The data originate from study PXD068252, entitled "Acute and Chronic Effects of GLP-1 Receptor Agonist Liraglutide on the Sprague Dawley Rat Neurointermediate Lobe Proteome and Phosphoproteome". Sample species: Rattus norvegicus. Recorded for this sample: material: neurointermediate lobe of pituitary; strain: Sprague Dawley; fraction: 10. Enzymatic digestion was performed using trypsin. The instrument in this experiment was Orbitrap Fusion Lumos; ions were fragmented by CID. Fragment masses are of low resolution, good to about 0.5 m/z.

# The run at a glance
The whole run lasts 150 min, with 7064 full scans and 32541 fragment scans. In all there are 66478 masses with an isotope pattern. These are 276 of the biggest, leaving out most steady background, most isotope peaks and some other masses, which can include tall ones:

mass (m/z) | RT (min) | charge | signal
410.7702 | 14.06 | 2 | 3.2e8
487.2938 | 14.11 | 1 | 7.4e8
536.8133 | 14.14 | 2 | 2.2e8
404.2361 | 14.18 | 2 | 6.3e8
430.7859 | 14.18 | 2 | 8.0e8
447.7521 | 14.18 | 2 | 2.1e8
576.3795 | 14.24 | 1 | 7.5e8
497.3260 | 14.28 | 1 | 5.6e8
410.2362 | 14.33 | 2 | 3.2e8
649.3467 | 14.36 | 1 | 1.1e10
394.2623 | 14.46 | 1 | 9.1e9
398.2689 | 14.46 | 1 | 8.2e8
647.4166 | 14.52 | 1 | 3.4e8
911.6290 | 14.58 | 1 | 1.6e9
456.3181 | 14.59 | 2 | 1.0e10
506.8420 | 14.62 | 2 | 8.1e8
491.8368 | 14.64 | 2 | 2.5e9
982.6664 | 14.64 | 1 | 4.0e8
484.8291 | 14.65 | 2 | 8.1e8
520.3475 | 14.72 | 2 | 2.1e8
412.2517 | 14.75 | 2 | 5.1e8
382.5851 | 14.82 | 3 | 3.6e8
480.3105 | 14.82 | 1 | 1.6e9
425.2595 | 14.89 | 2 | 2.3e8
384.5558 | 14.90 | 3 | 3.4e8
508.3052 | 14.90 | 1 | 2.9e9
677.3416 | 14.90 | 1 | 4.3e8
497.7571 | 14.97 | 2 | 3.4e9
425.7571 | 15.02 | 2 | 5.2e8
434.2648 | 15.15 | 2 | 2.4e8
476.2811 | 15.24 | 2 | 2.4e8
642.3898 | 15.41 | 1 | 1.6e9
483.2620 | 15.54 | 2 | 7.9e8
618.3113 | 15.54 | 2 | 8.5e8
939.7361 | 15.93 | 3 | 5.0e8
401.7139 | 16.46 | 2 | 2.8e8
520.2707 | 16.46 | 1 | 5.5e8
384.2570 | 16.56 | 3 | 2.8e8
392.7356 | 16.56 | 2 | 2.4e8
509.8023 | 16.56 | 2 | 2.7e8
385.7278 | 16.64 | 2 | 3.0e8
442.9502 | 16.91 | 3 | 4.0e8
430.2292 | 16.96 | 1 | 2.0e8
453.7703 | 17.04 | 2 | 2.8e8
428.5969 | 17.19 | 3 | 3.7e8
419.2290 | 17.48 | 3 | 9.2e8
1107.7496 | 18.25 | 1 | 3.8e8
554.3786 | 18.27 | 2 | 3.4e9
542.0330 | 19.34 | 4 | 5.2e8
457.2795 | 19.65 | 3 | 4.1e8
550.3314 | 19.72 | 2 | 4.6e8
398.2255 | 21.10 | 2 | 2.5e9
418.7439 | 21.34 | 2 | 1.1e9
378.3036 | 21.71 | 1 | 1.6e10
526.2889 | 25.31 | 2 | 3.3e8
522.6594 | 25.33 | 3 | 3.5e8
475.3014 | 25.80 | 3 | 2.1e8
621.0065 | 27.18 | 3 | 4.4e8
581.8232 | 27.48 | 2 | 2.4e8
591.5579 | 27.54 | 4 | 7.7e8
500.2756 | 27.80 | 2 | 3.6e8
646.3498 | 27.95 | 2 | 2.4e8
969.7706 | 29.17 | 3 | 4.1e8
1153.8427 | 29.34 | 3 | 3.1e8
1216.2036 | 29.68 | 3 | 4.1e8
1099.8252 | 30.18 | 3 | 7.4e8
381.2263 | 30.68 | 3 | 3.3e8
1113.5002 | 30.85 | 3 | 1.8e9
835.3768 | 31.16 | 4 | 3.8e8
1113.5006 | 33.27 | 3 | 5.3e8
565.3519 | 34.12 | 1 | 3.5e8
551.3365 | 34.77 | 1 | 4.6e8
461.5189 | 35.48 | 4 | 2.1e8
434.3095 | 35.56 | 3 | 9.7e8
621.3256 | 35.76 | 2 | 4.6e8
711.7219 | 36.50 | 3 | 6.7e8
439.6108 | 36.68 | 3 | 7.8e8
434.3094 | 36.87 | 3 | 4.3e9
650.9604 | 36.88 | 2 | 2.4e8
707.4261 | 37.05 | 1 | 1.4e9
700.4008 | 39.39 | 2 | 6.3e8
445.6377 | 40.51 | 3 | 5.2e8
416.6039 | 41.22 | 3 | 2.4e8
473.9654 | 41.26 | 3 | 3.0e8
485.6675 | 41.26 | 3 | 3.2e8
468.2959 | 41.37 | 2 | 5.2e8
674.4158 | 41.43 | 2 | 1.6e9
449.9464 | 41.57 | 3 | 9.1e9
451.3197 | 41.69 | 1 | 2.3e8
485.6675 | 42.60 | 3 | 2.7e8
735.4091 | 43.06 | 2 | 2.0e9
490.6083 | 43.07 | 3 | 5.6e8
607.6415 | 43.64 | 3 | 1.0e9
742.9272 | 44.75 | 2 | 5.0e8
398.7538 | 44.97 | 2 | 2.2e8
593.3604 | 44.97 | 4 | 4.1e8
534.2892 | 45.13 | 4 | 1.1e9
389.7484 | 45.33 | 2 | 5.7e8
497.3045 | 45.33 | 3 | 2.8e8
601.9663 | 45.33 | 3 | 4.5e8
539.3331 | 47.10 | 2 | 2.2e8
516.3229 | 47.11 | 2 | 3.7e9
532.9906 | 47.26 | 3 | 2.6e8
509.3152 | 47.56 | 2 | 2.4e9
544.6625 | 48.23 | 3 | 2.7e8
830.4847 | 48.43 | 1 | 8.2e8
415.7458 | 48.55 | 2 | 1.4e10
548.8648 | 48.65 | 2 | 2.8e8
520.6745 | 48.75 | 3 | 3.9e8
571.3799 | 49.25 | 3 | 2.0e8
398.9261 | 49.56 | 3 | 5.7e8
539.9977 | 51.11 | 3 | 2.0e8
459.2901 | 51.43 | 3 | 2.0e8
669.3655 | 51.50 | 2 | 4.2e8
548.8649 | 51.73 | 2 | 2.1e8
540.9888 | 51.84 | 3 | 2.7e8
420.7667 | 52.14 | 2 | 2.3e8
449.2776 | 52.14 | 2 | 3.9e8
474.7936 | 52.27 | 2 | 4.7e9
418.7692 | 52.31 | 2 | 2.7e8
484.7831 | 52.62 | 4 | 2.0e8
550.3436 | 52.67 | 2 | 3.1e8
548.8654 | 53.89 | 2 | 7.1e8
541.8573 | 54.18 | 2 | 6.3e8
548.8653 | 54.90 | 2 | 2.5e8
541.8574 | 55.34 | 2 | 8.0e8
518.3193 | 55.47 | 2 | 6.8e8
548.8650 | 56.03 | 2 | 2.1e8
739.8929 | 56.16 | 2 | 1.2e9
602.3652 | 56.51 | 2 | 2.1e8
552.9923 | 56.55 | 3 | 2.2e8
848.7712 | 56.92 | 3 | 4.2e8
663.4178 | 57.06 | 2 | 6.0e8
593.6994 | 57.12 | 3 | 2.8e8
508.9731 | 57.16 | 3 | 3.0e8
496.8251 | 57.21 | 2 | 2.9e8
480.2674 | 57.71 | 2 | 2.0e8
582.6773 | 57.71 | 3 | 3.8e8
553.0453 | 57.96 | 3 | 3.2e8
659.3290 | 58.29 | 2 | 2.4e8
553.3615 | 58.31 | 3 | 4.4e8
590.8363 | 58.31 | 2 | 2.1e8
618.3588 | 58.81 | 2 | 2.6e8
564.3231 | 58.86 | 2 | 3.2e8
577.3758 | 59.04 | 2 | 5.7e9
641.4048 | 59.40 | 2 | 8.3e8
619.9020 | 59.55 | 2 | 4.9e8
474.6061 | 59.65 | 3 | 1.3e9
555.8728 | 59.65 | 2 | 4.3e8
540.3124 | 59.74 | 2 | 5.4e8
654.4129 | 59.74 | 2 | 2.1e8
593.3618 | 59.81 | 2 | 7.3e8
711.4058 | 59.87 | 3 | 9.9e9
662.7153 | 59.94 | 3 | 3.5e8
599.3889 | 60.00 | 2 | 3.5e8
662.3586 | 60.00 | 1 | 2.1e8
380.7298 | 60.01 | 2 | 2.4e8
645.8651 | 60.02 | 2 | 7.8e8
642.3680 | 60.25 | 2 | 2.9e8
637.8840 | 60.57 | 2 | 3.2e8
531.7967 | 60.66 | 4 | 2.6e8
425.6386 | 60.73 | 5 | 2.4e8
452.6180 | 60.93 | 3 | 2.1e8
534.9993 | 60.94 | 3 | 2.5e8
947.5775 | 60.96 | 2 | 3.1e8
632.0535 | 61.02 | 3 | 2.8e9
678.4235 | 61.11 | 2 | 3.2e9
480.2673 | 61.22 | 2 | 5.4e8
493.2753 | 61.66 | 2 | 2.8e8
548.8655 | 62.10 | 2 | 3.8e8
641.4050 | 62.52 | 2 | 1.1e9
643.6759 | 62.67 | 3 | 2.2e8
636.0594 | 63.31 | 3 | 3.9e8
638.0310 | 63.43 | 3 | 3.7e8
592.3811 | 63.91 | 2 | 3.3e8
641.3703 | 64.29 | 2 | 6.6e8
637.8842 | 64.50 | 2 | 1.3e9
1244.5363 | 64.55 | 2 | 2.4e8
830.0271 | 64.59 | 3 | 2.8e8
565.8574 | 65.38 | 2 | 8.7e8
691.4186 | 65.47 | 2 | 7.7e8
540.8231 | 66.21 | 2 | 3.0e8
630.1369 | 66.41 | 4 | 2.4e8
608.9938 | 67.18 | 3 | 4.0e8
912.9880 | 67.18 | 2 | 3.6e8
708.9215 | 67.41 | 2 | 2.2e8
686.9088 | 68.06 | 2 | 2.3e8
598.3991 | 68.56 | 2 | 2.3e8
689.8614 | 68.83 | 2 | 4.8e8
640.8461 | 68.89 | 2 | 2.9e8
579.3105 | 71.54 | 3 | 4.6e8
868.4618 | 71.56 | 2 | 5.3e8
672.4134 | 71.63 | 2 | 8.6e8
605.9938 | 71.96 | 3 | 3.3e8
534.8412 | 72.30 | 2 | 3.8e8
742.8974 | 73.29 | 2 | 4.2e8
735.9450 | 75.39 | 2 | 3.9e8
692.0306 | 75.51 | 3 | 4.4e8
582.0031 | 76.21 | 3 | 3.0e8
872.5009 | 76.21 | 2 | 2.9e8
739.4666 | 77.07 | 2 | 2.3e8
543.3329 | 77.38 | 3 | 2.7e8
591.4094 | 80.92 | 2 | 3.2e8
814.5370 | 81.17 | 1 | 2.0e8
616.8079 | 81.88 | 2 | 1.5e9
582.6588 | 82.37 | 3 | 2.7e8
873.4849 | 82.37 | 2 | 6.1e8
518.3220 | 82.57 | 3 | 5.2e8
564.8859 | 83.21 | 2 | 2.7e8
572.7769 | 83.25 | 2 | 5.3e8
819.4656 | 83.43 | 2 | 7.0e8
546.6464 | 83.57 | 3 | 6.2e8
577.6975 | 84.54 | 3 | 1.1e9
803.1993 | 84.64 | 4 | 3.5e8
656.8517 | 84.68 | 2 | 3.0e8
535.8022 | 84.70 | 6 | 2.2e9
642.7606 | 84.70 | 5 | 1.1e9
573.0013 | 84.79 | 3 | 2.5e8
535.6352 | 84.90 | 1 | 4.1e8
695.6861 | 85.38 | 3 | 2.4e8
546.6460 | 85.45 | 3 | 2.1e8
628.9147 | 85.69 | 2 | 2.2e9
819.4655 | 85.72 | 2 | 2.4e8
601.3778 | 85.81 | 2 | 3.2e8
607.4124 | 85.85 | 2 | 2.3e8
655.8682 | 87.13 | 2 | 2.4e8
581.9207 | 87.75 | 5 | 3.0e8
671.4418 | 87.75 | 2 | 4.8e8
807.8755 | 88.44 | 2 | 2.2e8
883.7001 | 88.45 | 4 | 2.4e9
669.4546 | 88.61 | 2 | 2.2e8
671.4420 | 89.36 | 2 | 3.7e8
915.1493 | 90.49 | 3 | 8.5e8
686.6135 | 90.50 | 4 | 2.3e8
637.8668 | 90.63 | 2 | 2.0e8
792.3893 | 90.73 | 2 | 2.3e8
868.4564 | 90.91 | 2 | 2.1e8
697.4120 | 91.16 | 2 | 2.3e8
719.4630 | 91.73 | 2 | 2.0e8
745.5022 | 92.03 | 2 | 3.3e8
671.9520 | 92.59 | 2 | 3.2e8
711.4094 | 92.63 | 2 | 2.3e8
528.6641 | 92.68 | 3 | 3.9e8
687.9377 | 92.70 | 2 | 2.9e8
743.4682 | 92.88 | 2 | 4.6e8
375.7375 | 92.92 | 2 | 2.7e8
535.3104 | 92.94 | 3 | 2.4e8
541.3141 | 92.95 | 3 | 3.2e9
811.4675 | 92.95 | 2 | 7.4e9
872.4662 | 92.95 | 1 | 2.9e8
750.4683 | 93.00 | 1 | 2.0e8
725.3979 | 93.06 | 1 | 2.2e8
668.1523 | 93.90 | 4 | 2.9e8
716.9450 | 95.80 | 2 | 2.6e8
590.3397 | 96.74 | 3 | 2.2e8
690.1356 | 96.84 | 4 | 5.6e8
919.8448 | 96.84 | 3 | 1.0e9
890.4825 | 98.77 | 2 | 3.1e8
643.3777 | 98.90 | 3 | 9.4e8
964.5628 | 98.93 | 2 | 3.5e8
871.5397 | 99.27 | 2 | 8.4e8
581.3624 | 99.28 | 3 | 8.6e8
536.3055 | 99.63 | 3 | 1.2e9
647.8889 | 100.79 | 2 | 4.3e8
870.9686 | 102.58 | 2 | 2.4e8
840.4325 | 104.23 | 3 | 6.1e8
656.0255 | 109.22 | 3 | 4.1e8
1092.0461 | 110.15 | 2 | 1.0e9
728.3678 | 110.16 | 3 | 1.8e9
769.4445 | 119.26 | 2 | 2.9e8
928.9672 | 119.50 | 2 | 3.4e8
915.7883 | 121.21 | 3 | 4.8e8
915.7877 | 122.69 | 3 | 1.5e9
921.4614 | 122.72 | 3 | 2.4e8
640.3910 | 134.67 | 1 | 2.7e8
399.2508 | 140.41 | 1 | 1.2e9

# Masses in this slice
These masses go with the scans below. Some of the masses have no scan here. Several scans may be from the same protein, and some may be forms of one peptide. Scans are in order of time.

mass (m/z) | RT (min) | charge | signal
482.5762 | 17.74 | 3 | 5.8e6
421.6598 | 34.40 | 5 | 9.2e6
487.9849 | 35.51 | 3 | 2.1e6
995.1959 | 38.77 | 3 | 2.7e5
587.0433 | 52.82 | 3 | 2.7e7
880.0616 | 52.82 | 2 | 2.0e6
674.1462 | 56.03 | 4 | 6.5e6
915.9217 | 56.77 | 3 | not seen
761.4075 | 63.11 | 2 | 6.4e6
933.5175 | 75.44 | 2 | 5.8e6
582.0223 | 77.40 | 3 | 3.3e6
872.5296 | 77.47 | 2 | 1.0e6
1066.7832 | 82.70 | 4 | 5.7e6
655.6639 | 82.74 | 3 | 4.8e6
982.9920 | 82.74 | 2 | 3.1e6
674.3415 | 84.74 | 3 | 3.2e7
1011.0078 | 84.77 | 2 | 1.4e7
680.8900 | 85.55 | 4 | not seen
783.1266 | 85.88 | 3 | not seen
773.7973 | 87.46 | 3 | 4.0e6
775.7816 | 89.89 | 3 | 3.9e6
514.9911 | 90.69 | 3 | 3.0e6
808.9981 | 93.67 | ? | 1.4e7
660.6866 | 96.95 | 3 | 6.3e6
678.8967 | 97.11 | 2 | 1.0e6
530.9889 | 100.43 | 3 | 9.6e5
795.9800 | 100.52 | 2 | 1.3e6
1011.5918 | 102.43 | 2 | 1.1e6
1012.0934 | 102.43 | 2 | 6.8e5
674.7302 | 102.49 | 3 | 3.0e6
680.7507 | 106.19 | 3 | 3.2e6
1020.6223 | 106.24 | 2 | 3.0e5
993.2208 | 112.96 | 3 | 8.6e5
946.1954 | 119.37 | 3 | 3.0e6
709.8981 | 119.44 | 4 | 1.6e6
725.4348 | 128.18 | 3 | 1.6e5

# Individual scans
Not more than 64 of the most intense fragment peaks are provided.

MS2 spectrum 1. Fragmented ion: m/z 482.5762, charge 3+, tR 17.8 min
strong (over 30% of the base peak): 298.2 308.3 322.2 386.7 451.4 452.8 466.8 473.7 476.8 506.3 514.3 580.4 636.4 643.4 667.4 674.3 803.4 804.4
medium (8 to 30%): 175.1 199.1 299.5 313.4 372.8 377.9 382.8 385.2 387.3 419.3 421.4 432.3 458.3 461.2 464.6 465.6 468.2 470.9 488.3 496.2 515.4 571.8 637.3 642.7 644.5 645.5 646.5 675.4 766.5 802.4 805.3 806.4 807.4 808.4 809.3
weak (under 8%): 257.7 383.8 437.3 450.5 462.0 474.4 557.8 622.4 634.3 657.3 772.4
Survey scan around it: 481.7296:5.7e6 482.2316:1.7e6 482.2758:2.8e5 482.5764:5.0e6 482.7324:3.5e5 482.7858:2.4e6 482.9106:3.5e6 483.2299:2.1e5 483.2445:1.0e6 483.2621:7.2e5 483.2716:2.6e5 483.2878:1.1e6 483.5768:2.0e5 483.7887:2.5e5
Fragment assignments:
175.1  y1
257.7  y4²⁺
674.3  y5
803.4  y6
470.9  y7²⁺
419.3  b1
506.3  b2
643.4  b3
322.2  b3²⁺
772.4  b4
386.7  b4²⁺
466.8  b5²⁺
571.8  b7²⁺
636.4  b8²⁺
657.3  y5-NH3
488.3  b2-H2O
377.9  b4-H2O²⁺
514.3  y4 or y8²⁺
476.8  parent-H2O³⁺
644.5  b3 isotope
675.4  y5 isotope
804.4  y6 isotope
Ranking: {"[+304.2071]-NSHEC[+57.0215]PLER": "99%"}

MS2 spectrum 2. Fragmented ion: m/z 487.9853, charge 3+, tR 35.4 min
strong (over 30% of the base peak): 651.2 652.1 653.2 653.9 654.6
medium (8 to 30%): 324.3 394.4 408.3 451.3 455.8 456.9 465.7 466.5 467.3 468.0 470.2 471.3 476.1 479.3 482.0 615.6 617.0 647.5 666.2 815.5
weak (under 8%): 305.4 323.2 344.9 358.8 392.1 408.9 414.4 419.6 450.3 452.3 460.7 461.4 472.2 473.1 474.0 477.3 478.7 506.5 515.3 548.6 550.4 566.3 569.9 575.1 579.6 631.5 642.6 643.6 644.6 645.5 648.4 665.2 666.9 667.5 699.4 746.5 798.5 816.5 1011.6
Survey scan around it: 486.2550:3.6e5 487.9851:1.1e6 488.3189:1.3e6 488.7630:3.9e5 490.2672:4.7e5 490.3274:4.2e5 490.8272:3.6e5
Fragment assignments:
451.3  y1
550.4  y2
647.5  y3
324.3  y3²⁺
746.5  y4
461.4  b1
358.8  b4²⁺
815.5  b5
408.3  b5²⁺
456.9  b6²⁺
1011.6  b7
506.5  b7²⁺
482.0  parent-H2O³⁺
452.3  y1 isotope
648.4  y3 isotope
816.5  b5 isotope
Ranking: {"[+304.2071]-RPSAVPVK[+304.2071]": "99%"}

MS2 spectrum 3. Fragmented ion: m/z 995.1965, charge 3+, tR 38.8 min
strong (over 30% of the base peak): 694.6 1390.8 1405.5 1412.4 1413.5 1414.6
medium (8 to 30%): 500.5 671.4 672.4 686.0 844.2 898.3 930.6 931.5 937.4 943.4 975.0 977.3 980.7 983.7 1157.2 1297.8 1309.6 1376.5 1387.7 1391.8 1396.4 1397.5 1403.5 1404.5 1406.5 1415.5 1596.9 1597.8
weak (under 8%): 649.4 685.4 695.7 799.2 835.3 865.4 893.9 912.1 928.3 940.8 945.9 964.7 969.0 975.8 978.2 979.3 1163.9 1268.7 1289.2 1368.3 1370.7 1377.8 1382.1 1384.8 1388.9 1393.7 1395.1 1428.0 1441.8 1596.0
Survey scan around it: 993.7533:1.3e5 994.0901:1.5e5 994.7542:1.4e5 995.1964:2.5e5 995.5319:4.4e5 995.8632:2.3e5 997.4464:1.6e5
Fragment assignments:
671.4  y6
500.5  y9²⁺
1387.7  y13
694.6  y13²⁺
844.2  y16²⁺
865.4  b8
1297.8  b9
649.4  b9²⁺
1596.9  b12
799.2  b12²⁺
1157.2  b19²⁺
1405.5  b24²⁺
937.4  b24³⁺
1370.7  y13-NH3
685.4  y13-H2O²⁺
1377.8  b10-NH3
1396.4  b24-H2O²⁺
1388.9  y13 isotope
1597.8  b12 isotope
Ranking: {"[+304.2071]-GSSGGSGAK[+304.2071]PSDTASEATRPATLNR": "90%"}

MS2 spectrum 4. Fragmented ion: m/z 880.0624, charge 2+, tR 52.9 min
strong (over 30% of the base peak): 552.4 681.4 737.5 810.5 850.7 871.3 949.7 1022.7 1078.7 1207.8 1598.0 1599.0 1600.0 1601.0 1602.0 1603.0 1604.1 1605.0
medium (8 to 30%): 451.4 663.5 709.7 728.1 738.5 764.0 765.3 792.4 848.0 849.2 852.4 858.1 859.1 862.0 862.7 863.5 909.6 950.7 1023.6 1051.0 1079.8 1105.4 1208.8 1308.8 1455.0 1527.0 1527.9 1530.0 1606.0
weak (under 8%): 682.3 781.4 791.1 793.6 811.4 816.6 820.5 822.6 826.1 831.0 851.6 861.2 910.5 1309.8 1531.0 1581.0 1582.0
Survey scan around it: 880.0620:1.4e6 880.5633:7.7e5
Fragment assignments:
451.4  y1
552.4  y2
681.4  y3
810.5  y4
909.6  y5
1022.7  y6
737.5  b1
850.7  b2
949.7  b3
1078.7  b4
1207.8  b5
1308.8  b6
663.5  y3-H2O
792.4  y4-H2O
709.7  a1
822.6  a2
871.3  parent-H2O²⁺
682.3  y3 isotope
738.5  b1 isotope
811.4  y4 isotope
851.6  b2 isotope
910.5  y5 isotope
950.7  b3 isotope
1023.6  y6 isotope
1079.8  b4 isotope
1208.8  b5 isotope
1309.8  b6 isotope
Ranking: {"[+304.2071]-K[+304.2071]LVEETK[+304.2071]": "99%"}

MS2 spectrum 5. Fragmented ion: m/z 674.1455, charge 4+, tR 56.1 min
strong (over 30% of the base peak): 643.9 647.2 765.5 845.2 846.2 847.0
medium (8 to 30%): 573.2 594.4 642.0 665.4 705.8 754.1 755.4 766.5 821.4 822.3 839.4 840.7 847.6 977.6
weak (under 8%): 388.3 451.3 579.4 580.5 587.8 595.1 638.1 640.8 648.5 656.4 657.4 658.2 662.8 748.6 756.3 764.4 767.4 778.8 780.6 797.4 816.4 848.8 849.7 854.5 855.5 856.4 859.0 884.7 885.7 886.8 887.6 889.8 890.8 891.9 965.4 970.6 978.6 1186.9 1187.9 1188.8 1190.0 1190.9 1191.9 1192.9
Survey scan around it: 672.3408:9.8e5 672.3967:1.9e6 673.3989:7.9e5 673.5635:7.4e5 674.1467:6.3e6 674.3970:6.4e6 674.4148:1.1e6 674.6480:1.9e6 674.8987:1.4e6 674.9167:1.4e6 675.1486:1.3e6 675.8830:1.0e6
Fragment assignments:
451.3  y1
579.4  y2
765.5  y4
977.6  y6
705.8  y7²⁺
754.1  y8²⁺
647.2  y9³⁺
755.4  b4
1187.9  b5
594.4  b5²⁺
573.2  b7³⁺
643.9  b9³⁺
756.3  b4 isotope
766.5  y4 isotope
978.6  y6 isotope
1188.8  b5 isotope
Ranking: {"[+304.2071]-STFDK[+304.2071]PK[+304.2071]PDGEQK[+304.2071]": "99%"}

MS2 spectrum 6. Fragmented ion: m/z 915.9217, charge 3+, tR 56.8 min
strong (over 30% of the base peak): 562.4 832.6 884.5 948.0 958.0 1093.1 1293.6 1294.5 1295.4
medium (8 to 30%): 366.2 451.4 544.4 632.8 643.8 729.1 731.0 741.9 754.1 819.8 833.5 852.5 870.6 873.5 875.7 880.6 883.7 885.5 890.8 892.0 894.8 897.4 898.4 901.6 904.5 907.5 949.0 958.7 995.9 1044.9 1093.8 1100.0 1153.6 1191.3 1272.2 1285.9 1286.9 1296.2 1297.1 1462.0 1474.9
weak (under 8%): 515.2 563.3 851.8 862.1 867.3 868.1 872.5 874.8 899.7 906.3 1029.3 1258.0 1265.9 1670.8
Fragment assignments:
451.4  y1
832.6  y5
731.0  y8²⁺
995.9  y10²⁺
1093.1  y12²⁺
729.1  y12³⁺
562.4  b2
1285.9  b6
643.8  b6²⁺
741.9  b8²⁺
958.0  b9²⁺
544.4  b2-H2O
632.8  y6²⁺ or b9-H2O³⁺
563.3  b2 isotope
833.5  y5 isotope
Ranking: {"[+42.0106]-SK[+304.2071]PPPK[+304.2071]PVK[+304.2071]PGQVK[+304.2071]": "90%"}

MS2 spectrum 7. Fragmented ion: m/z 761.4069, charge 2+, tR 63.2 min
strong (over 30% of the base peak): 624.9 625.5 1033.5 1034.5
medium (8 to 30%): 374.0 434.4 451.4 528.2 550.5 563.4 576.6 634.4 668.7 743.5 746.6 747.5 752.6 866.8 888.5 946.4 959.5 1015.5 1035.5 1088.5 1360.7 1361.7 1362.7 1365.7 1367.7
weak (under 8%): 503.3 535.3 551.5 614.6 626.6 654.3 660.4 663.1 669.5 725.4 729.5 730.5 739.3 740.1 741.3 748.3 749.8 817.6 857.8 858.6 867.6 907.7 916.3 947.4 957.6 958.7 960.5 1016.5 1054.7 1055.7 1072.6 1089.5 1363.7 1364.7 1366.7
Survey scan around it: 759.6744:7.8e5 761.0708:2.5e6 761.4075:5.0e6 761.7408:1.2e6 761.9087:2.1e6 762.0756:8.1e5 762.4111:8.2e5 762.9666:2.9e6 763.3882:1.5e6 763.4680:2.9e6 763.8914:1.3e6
Fragment assignments:
634.4  y6
1088.5  y10
434.4  b1
660.4  b3
888.5  b5
1072.6  b7
1054.7  b7-H2O
535.3  a2
563.4  y5 or b2
959.5  y9 or b6
752.6  parent-H2O²⁺
1089.5  y10 isotope
Ranking: {"[+304.2071]-EEPVEALTSSR": "90%"}

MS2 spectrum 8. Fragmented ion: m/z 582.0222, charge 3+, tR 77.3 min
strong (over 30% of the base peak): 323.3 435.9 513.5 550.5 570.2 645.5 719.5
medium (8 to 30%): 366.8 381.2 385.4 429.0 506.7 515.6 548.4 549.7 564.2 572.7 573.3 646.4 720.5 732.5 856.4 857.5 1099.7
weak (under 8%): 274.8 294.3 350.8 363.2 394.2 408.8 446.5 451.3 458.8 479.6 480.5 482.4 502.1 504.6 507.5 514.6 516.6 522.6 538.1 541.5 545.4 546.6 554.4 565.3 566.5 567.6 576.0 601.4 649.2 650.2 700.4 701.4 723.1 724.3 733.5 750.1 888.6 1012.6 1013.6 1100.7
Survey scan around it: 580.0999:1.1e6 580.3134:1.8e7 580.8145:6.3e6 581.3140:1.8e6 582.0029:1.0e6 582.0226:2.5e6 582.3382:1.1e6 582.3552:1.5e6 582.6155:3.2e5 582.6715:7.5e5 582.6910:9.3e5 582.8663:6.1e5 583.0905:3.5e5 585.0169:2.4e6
Fragment assignments:
451.3  y1
548.4  y2
645.5  y3
323.3  y3²⁺
732.5  y4
366.8  y4²⁺
513.5  y7²⁺
570.2  y8²⁺
719.5  b4
408.8  b5²⁺
1012.6  b7
506.7  b7²⁺
1099.7  b8
550.5  b8²⁺
646.4  y3 isotope
720.5  b4 isotope
733.5  y4 isotope
1013.6  b7 isotope
1100.7  b8 isotope
Ranking: {"[+304.2071]-EATLPPVSPPK[+304.2071]": "99%"}

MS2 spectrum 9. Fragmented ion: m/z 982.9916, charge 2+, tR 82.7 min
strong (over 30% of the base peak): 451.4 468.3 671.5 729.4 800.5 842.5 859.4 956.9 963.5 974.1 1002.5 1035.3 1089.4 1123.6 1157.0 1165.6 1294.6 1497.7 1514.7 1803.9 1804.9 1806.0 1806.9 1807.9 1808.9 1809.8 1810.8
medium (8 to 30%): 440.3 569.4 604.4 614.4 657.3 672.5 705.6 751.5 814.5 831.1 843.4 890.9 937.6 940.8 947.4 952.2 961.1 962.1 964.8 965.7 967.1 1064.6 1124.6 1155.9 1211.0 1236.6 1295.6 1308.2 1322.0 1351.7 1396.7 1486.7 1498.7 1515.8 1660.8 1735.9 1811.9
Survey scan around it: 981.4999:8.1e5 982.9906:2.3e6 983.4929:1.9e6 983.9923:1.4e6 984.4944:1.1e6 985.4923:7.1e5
Fragment assignments:
451.4  y1
614.4  y2
671.5  y3
800.5  y4
963.5  y5
1123.6  y6
1236.6  y7
1396.7  y8
1497.7  y9
468.3  b1
569.4  b2
729.4  b3
842.5  b4
1002.5  b5
1165.6  b6
1294.6  b7
1351.7  b8
1514.7  b9
440.3  a1
814.5  a4
1486.7  a9
974.1  parent-H2O²⁺
672.5  y3 isotope
843.4  b4 isotope
1124.6  y6 isotope
1295.6  b7 isotope
1498.7  y9 isotope
1515.8  b9 isotope
Ranking: {"[+304.2071]-YTC[+57.0215]IC[+57.0215]YEGYK[+304.2071]": "99%"}

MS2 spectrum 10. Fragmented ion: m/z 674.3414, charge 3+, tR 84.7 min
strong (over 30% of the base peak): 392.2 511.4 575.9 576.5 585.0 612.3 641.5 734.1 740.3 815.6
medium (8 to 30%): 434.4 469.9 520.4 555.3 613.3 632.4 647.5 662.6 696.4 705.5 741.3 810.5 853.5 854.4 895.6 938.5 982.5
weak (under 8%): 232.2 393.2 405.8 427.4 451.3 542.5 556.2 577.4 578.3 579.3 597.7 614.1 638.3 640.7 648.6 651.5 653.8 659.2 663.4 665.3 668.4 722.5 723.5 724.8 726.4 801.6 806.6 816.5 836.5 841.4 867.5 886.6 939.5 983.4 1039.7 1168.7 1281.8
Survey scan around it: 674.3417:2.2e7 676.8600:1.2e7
Fragment assignments:
232.2  y2
392.2  y3
555.3  y4
612.3  y5
740.3  y6
853.5  y7
427.4  y7²⁺
982.5  y8
542.5  y9²⁺
576.5  b3
647.5  b4
810.5  b5
867.5  b6
434.4  b6²⁺
938.5  b7
469.9  b7²⁺
1039.7  b8
520.4  b8²⁺
1168.7  b9
585.0  b9²⁺
1281.8  b10
641.5  b10²⁺
705.5  b11²⁺
734.1  b12²⁺
815.6  b13²⁺
895.6  b14²⁺
511.4  b8-H2O²⁺
575.9  b9-H2O²⁺
632.4  b10-H2O²⁺
696.4  b11-H2O²⁺
806.6  b13-H2O²⁺
886.6  b14-H2O²⁺
393.2  y3 isotope
556.2  y4 isotope
577.4  b3 isotope
613.3  y5 isotope
648.6  b4 isotope
741.3  y6 isotope
854.4  y7 isotope
939.5  b7 isotope
983.4  y8 isotope
Ranking: {"[+304.2071]-LASAYGATELQGYC[+57.0215]GR": "99%"}

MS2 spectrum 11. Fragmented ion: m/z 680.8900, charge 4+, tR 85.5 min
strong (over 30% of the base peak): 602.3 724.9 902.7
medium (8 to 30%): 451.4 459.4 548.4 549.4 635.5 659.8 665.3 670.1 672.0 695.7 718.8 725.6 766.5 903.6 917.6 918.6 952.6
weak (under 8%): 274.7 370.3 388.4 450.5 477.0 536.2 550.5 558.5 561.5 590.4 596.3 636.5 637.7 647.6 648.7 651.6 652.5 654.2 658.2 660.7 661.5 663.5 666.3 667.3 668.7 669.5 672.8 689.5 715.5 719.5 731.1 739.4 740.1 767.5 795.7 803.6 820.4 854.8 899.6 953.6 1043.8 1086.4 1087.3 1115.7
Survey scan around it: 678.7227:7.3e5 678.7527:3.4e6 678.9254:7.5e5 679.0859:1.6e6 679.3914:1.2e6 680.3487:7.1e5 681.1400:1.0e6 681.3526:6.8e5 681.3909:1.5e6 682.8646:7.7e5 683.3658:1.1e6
Fragment assignments:
451.4  y1
548.4  y2
635.5  y3
917.6  y6
459.4  y6²⁺
766.5  b4
952.6  b5
1115.7  b6
902.7  b9²⁺
1087.3  b13²⁺
899.6  y6-H2O
549.4  y2 isotope
636.5  y3 isotope
767.5  b4 isotope
918.6  y6 isotope
953.6  b5 isotope
Ranking: {"[+304.2071]-NYLAWYQQK[+304.2071]PGQSPK[+304.2071]": "99%"}

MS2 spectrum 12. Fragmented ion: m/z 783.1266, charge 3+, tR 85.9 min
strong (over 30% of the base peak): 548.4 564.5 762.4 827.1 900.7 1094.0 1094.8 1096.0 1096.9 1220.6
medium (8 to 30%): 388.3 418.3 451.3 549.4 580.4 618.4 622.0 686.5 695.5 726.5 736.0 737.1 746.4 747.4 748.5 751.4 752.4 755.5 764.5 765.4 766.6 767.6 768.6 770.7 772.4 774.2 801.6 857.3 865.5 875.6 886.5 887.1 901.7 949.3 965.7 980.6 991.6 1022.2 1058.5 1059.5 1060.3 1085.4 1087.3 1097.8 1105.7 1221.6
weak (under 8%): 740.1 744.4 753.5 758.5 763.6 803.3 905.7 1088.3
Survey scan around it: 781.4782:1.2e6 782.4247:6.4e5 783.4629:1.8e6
Fragment assignments:
451.3  y1
548.4  y2
695.5  y3
564.5  y4²⁺
622.0  y5²⁺
686.5  y6²⁺
737.1  y7²⁺
801.6  y8²⁺
865.5  y9²⁺
965.7  y11²⁺
418.3  b1
618.4  b3
746.4  b4
875.6  b5
1105.7  b7
1220.6  b8
827.1  b9²⁺
900.7  b10²⁺
949.3  b11²⁺
549.4  y2 isotope
1221.6  b8 isotope
Ranking: {"[+304.2071]-LSLQETEDK[+304.2071]FPK[+304.2071]": "99%"}

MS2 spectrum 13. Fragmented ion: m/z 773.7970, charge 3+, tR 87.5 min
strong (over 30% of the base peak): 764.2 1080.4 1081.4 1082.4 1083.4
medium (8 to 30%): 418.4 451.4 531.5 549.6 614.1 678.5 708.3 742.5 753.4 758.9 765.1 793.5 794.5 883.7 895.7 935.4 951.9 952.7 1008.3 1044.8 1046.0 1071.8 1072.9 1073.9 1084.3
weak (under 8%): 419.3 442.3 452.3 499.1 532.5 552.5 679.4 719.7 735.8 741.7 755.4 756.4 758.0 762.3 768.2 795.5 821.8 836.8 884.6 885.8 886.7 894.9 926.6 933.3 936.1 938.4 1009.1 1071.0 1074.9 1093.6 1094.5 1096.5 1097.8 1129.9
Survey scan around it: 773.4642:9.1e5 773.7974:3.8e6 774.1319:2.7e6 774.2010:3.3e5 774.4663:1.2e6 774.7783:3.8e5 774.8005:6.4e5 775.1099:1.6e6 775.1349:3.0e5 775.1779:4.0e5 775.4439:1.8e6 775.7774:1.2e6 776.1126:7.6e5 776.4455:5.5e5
Fragment assignments:
451.4  y1
883.7  y2
1097.8  y4
549.6  y4²⁺
614.1  y5²⁺
764.2  y8²⁺
951.9  y11²⁺
418.4  b1
531.5  b2
678.5  b3
793.5  b4
1093.6  b7
935.4  b11²⁺
419.3  b1 isotope
452.3  y1 isotope
532.5  b2 isotope
679.4  b3 isotope
884.6  y2 isotope
Ranking: {"[+304.2071]-LIFDGNEETLK[+304.2071]K[+304.2071]": "99%"}

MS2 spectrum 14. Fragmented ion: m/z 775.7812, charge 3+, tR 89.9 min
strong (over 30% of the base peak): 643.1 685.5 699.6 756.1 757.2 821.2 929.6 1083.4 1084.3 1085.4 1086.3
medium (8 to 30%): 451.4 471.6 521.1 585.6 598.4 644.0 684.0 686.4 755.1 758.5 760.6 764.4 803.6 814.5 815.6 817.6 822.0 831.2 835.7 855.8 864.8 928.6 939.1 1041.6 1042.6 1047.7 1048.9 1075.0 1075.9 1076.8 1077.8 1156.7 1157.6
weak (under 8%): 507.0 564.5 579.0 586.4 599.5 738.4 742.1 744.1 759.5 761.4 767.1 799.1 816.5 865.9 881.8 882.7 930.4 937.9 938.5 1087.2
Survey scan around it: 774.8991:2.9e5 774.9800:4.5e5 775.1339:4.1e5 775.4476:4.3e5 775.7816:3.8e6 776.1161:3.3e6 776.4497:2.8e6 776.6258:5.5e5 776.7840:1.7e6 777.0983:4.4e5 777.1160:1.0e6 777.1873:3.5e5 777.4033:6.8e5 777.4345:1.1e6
Fragment assignments:
451.4  y1
598.4  y2
685.5  y3
814.5  y4
928.6  y5
1041.6  y6
1156.7  y7
579.0  y7²⁺
471.6  b3²⁺
521.1  b4²⁺
585.6  b5²⁺
643.1  b6²⁺
699.6  b7²⁺
821.2  b9²⁺
864.8  b10²⁺
684.0  y9-H2O²⁺
599.5  y2 isotope
686.4  y3 isotope
815.6  y4 isotope
1042.6  y6 isotope
Ranking: {"[+304.2071]-K[+304.2071]GFVEDLNESFK[+304.2071]": "99%"}

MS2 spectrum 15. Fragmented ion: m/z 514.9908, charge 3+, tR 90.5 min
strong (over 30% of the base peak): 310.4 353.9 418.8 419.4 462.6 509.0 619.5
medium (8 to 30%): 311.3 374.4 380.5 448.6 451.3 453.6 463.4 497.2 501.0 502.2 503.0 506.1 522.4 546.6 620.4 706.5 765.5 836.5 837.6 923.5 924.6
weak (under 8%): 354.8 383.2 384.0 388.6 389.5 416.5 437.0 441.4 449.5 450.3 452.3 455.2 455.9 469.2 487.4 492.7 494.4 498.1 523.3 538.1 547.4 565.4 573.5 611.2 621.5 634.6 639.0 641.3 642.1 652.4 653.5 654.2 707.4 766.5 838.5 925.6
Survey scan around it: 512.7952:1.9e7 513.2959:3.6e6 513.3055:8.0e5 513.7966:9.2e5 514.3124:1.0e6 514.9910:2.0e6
Fragment assignments:
451.3  y1
522.4  y2
619.5  y3
310.4  y3²⁺
706.5  y4
353.9  y4²⁺
565.4  b2
652.4  b3
765.5  b4
836.5  b5
418.8  b5²⁺
923.5  b6
462.6  b6²⁺
546.6  b8²⁺
374.4  b4-H2O²⁺
509.0  parent-H2O³⁺
452.3  y1 isotope
523.3  y2 isotope
620.4  y3 isotope
Ranking: {"[+304.2071]-IFSIASPAK[+304.2071] as its M+1 isotope": "99%"}

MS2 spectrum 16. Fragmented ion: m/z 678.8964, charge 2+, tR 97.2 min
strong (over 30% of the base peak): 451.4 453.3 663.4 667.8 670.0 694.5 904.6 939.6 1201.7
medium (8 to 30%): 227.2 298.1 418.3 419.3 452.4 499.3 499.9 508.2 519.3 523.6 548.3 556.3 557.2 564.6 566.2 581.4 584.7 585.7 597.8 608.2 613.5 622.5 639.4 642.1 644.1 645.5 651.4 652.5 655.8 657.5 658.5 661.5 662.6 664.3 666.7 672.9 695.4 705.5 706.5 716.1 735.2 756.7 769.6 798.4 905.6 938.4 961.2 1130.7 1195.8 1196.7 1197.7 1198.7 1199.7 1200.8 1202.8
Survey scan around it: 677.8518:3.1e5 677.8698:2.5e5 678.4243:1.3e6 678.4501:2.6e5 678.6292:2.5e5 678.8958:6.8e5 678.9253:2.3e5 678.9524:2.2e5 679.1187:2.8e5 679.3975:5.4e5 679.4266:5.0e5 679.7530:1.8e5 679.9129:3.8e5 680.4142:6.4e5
Fragment assignments:
227.2  y2
453.3  y4
663.4  y6
939.6  y8
418.3  b1
581.4  b2
694.5  b3
904.6  b5
1130.7  b7
1201.7  b8
670.0  parent-H2O²⁺
419.3  b1 isotope
664.3  y6 isotope
695.4  b3 isotope
905.6  b5 isotope
1202.8  b8 isotope
Ranking: {"[+304.2071]-IYIPLPEAH": "99%"}

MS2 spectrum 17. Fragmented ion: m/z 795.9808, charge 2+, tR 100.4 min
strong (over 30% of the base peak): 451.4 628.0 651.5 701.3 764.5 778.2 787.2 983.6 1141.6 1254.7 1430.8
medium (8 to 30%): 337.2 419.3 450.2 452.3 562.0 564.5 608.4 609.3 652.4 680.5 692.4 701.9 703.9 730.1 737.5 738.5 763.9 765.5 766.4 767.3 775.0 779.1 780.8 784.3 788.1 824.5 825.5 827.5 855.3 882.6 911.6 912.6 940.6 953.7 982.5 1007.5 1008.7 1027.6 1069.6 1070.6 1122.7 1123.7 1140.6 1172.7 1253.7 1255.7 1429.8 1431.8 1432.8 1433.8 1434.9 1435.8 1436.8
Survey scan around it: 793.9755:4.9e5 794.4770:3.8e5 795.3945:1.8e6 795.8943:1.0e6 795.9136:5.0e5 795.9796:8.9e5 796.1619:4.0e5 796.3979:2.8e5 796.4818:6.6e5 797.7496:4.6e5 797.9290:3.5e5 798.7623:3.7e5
Fragment assignments:
451.4  y1
564.5  y2
651.5  y3
764.5  y4
911.6  y5
1172.7  y7
419.3  b1
680.5  b3
827.5  b4
940.6  b5
1027.6  b6
1140.6  b7
1122.7  b7-H2O
787.2  parent-H2O²⁺
452.3  y1 isotope
765.5  y4 isotope
912.6  y5 isotope
Ranking: {"[+304.2071]-NNFFLSLK[+304.2071]": "99%"}

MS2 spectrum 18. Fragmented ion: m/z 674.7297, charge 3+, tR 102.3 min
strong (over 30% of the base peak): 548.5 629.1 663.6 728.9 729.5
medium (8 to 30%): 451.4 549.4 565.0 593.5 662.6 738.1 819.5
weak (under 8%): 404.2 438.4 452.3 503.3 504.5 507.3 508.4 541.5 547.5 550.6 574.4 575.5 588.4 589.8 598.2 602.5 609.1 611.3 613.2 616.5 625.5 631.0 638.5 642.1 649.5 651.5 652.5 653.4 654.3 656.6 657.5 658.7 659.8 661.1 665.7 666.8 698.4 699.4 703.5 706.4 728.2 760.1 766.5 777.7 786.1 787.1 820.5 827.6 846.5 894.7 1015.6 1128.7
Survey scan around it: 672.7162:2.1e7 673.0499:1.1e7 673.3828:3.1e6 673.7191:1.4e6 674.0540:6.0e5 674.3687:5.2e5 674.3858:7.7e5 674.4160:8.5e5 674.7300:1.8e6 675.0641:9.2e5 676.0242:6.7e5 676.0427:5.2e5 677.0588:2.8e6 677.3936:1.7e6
Fragment assignments:
451.4  y1
548.5  y2
766.5  y4
504.5  y7²⁺
602.5  y9²⁺
706.4  b3
819.5  b4
1015.6  b6
1128.7  b7
565.0  b7²⁺
629.1  b9²⁺
738.1  b11²⁺
663.6  b10-H2O²⁺
728.9  b11-H2O²⁺
593.5  b8²⁺ or y9-H2O²⁺
452.3  y1 isotope
549.4  y2 isotope
Ranking: {"[+304.2071]-LC[+57.0215]QIPVLGASMPK[+304.2071]": "99%"}

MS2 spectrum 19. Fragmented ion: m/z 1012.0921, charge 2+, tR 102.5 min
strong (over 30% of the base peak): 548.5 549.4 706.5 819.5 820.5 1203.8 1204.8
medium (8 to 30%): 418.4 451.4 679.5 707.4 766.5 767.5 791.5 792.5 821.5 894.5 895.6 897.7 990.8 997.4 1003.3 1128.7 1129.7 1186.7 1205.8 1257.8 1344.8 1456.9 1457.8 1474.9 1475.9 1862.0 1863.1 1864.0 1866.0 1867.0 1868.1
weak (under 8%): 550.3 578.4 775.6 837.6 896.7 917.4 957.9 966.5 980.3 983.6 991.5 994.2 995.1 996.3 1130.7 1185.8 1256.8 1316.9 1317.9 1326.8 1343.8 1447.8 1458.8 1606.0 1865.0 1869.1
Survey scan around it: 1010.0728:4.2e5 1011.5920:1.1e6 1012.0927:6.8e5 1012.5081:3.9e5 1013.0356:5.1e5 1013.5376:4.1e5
Fragment assignments:
451.4  y1
548.5  y2
679.5  y3
766.5  y4
837.6  y5
894.5  y6
1203.8  y9
1316.9  y10
418.4  b1
578.4  b2
706.5  b3
819.5  b4
1128.7  b7
1256.8  b9
1343.8  b10
1474.9  b11
1186.7  y9-NH3
1326.8  b10-NH3
1456.9  b11-H2O
1457.8  b11-NH3
791.5  a4
549.4  y2 isotope
707.4  b3 isotope
820.5  b4 isotope
1458.8  b11-NH3 isotope
Ranking: {"[+304.2071]-LC[+57.0215]QIPVLGASMPK[+304.2071] as its M+1 isotope": "98%"}

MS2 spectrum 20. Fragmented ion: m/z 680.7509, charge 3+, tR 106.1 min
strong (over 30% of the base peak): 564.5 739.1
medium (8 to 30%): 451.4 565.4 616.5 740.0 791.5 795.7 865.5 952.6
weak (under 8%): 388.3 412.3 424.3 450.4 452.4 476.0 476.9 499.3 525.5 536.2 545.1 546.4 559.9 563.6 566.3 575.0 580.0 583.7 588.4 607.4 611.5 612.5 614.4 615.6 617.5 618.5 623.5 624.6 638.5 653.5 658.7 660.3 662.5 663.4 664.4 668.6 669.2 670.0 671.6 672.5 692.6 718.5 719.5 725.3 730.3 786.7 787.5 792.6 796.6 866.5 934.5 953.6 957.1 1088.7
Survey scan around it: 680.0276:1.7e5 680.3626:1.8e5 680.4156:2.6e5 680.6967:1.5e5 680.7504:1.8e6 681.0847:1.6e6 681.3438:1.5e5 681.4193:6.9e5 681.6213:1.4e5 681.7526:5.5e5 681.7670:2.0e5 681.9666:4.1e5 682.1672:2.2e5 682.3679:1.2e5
Fragment assignments:
451.4  y1
564.5  y2
791.5  y4
545.1  y7²⁺
588.4  y8²⁺
865.5  b5
952.6  b6
476.9  b6²⁺
739.1  b11²⁺
795.7  b12²⁺
559.9  b8-H2O²⁺
616.5  b9-H2O²⁺
452.4  y1 isotope
565.4  y2 isotope
792.6  y4 isotope
866.5  b5 isotope
953.6  b6 isotope
Ranking: {"[+304.2071]-LAQTFSPSINILK[+304.2071]": "99%"}

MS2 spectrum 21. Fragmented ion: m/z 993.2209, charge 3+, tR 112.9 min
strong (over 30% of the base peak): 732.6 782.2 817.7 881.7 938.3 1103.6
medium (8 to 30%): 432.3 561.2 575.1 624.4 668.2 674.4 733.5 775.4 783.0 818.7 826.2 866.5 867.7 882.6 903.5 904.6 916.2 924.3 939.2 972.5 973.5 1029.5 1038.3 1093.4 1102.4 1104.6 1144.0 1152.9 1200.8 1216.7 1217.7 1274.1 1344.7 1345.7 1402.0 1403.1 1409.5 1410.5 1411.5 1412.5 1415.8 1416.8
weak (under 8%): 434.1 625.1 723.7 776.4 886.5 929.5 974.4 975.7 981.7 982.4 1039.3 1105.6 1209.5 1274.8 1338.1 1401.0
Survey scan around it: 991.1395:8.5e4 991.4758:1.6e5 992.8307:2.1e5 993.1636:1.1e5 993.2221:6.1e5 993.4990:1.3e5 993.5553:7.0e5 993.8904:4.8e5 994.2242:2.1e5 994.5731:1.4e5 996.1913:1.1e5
Fragment assignments:
432.3  y3
561.2  y4
674.4  y5
775.4  y6
903.5  y7
1103.6  y9
1216.7  y10
1344.7  y11
1415.8  y12
434.1  b1
866.5  b2
575.1  b5²⁺
624.4  b6²⁺
668.2  b7²⁺
732.6  b8²⁺
782.2  b9²⁺
817.7  b10²⁺
881.7  b11²⁺
938.3  b12²⁺
1038.3  b14²⁺
1102.4  b15²⁺
1152.9  b16²⁺
1209.5  b17²⁺
1274.1  b18²⁺
1338.1  b19²⁺
886.5  y7-NH3
972.5  y8-H2O
973.5  y8-NH3
776.4  y6 isotope
904.6  y7 isotope
974.4  y8-NH3 isotope
1104.6  y9 isotope
1217.7  y10 isotope
Ranking: {"[+304.2071]-EK[+304.2071]PGQVSEVAQLISQTLEQER": "99%"}

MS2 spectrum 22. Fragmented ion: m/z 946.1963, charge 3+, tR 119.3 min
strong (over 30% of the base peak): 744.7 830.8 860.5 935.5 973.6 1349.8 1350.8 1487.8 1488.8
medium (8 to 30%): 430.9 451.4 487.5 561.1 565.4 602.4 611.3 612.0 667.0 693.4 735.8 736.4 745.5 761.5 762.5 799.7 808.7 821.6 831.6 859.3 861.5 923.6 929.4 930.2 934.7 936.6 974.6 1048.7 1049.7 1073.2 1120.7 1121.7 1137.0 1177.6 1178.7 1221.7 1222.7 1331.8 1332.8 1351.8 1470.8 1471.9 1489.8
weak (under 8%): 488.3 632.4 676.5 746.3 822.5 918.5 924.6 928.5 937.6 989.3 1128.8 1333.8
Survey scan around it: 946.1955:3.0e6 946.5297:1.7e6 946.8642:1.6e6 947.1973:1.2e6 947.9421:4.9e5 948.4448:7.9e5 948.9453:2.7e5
Fragment assignments:
451.4  y1
565.4  y2
693.4  y3
935.5  y5
1048.7  y6
1177.6  y7
1487.8  y10
744.7  y10²⁺
808.7  y11²⁺
859.3  y12²⁺
989.3  y14²⁺
632.4  b3
761.5  b4
860.5  b5
973.6  b6
1120.7  b7
1221.7  b8
1349.8  b9
830.8  b12²⁺
676.5  y3-NH3
918.5  y5-NH3
1470.8  y10-NH3
923.6  y13-H2O²⁺
1331.8  b9-H2O
821.6  y4 or b12-H2O²⁺
762.5  b4 isotope
861.5  b5 isotope
936.6  y5 isotope
974.6  b6 isotope
1049.7  y6 isotope
1121.7  b7 isotope
1178.7  y7 isotope
1222.7  b8 isotope
1332.8  b9-H2O isotope
1350.8  b9 isotope
1471.9  y10-NH3 isotope
1488.8  y10 isotope
Ranking: {"[+304.2071]-DIVEVLFTQPNVELNQQNK[+304.2071]": "99%"}

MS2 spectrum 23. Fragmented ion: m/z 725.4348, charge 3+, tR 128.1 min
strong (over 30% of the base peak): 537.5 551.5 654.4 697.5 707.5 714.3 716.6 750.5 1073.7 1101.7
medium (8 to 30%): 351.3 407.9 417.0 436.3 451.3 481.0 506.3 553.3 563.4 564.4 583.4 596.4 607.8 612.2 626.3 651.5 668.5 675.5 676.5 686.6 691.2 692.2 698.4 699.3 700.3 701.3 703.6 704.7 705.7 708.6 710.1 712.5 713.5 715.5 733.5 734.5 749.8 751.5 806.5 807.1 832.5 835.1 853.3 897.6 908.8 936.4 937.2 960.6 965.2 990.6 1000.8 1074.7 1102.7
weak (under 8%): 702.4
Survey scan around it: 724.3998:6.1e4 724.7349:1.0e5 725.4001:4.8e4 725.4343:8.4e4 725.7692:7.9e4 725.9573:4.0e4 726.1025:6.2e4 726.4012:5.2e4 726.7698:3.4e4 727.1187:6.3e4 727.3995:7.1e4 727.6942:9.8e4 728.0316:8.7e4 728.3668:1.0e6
Fragment assignments:
506.3  y4
563.4  y5
676.5  y6
733.5  y7
1101.7  y11
551.5  y11²⁺
832.5  b5
960.6  b6
1073.7  b7
537.5  b7²⁺
806.5  b13²⁺
908.8  b15²⁺
965.2  b16²⁺
1000.8  b17²⁺
564.4  y5 isotope
734.5  y7 isotope
1074.7  b7 isotope
1102.7  y11 isotope
Ranking: {"[+304.2071]-ALETIQIPASLGLGFIAR": "90%"}

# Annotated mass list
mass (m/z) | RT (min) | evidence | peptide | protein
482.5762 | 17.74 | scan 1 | [+304.2071]-NSHEC[+57.0215]PLER | Gpr108
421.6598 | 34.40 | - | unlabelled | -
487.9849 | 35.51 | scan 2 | [+304.2071]-RPSAVPVK[+304.2071] | Ckap5
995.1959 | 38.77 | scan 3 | [+304.2071]-GSSGGSGAK[+304.2071]PSDTASEATRPATLNR | Eif4g1
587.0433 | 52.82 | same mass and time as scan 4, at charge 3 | [+304.2071]-K[+304.2071]LVEETK[+304.2071] | Myo5a
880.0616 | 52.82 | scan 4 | [+304.2071]-K[+304.2071]LVEETK[+304.2071] | Myo5a
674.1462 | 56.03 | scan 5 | [+304.2071]-STFDK[+304.2071]PK[+304.2071]PDGEQK[+304.2071] | Ppp1r9a
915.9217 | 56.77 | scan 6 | [+42.0106]-SK[+304.2071]PPPK[+304.2071]PVK[+304.2071]PGQVK[+304.2071] | Ostf1
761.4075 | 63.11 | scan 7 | [+304.2071]-EEPVEALTSSR | Ltbp1
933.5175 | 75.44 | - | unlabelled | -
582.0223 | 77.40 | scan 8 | [+304.2071]-EATLPPVSPPK[+304.2071] | Eif4g1
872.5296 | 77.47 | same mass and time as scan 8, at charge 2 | [+304.2071]-EATLPPVSPPK[+304.2071] | Eif4g1
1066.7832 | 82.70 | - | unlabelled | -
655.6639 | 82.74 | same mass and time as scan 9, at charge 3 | [+304.2071]-YTC[+57.0215]IC[+57.0215]YEGYK[+304.2071] | Ltbp1
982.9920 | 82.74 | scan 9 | [+304.2071]-YTC[+57.0215]IC[+57.0215]YEGYK[+304.2071] | Ltbp1
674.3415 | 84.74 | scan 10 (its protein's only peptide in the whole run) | [+304.2071]-LASAYGATELQGYC[+57.0215]GR | Lgals3bp (rests on one peptide)
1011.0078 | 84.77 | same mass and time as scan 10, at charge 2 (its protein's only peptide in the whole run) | [+304.2071]-LASAYGATELQGYC[+57.0215]GR | Lgals3bp (rests on one peptide)
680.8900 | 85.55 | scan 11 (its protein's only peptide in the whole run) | [+304.2071]-NYLAWYQQK[+304.2071]PGQSPK[+304.2071] | Igkvl6 (rests on one peptide)
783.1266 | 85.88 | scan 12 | [+304.2071]-LSLQETEDK[+304.2071]FPK[+304.2071] | Gpr108
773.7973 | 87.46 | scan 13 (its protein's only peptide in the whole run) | [+304.2071]-LIFDGNEETLK[+304.2071]K[+304.2071] | Cpt2 (rests on one peptide)
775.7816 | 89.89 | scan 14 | [+304.2071]-K[+304.2071]GFVEDLNESFK[+304.2071] | Tmx3
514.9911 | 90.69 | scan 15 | [+304.2071]-IFSIASPAK[+304.2071] as its M+1 isotope | Lactb2
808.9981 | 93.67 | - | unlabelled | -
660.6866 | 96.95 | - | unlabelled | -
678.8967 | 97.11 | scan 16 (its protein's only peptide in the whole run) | [+304.2071]-IYIPLPEAH | Vps4b (rests on one peptide)
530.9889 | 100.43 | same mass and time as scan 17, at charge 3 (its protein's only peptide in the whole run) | [+304.2071]-NNFFLSLK[+304.2071] | St8sia3 (rests on one peptide)
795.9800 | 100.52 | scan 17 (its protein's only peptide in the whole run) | [+304.2071]-NNFFLSLK[+304.2071] | St8sia3 (rests on one peptide)
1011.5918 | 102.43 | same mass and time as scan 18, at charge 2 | [+304.2071]-LC[+57.0215]QIPVLGASMPK[+304.2071] | Ltbp1
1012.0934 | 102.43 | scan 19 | [+304.2071]-LC[+57.0215]QIPVLGASMPK[+304.2071] as its M+1 isotope | Ltbp1
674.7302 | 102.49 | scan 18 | [+304.2071]-LC[+57.0215]QIPVLGASMPK[+304.2071] | Ltbp1
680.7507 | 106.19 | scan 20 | [+304.2071]-LAQTFSPSINILK[+304.2071] | Thnsl1
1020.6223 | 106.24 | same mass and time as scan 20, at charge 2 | [+304.2071]-LAQTFSPSINILK[+304.2071] | Thnsl1
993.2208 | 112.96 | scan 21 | [+304.2071]-EK[+304.2071]PGQVSEVAQLISQTLEQER | Ppp1r9a
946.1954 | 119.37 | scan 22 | [+304.2071]-DIVEVLFTQPNVELNQQNK[+304.2071] | Ostf1
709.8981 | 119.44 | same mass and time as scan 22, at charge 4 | [+304.2071]-DIVEVLFTQPNVELNQQNK[+304.2071] | Ostf1
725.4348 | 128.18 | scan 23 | [+304.2071]-ALETIQIPASLGLGFIAR | Myo5a

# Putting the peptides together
- Scans 1 and 12: 2 peptides of Protein GPR108 (Gpr108, Q6P6V6). These scans cover residues 71-82 and 102-110 of its 577 residues.
- Scans 3 and 8: 2 peptides of Eukaryotic translation initiation factor 4 gamma 1 (Eif4g1, D3ZU13). These scans cover residues 1099-1123 and 1223-1233 of its 1599 residues.
- Scans 4 and 23: 2 peptides of Unconventional myosin-Va (Myo5a, Q9QYF3). These scans cover residues 1059-1065 and 1810-1827 of its 1828 residues.
- Scans 5 and 21: 2 peptides of Neurabin-1 (Ppp1r9a, O35867). These scans cover residues 32-44 and 592-612 of its 1095 residues.
- Scans 6 and 22: 2 peptides of Osteoclast-stimulating factor 1 (Ostf1, Q6P686). These scans cover residues 2-15 and 120-138 of its 214 residues.
- Scans 7, 9, 18 and 19: 3 peptides of Latent-transforming growth factor beta-binding protein 1 (Ltbp1, Q00918). These scans cover residues 421-433, 770-780 and 888-897 of its 1712 residues.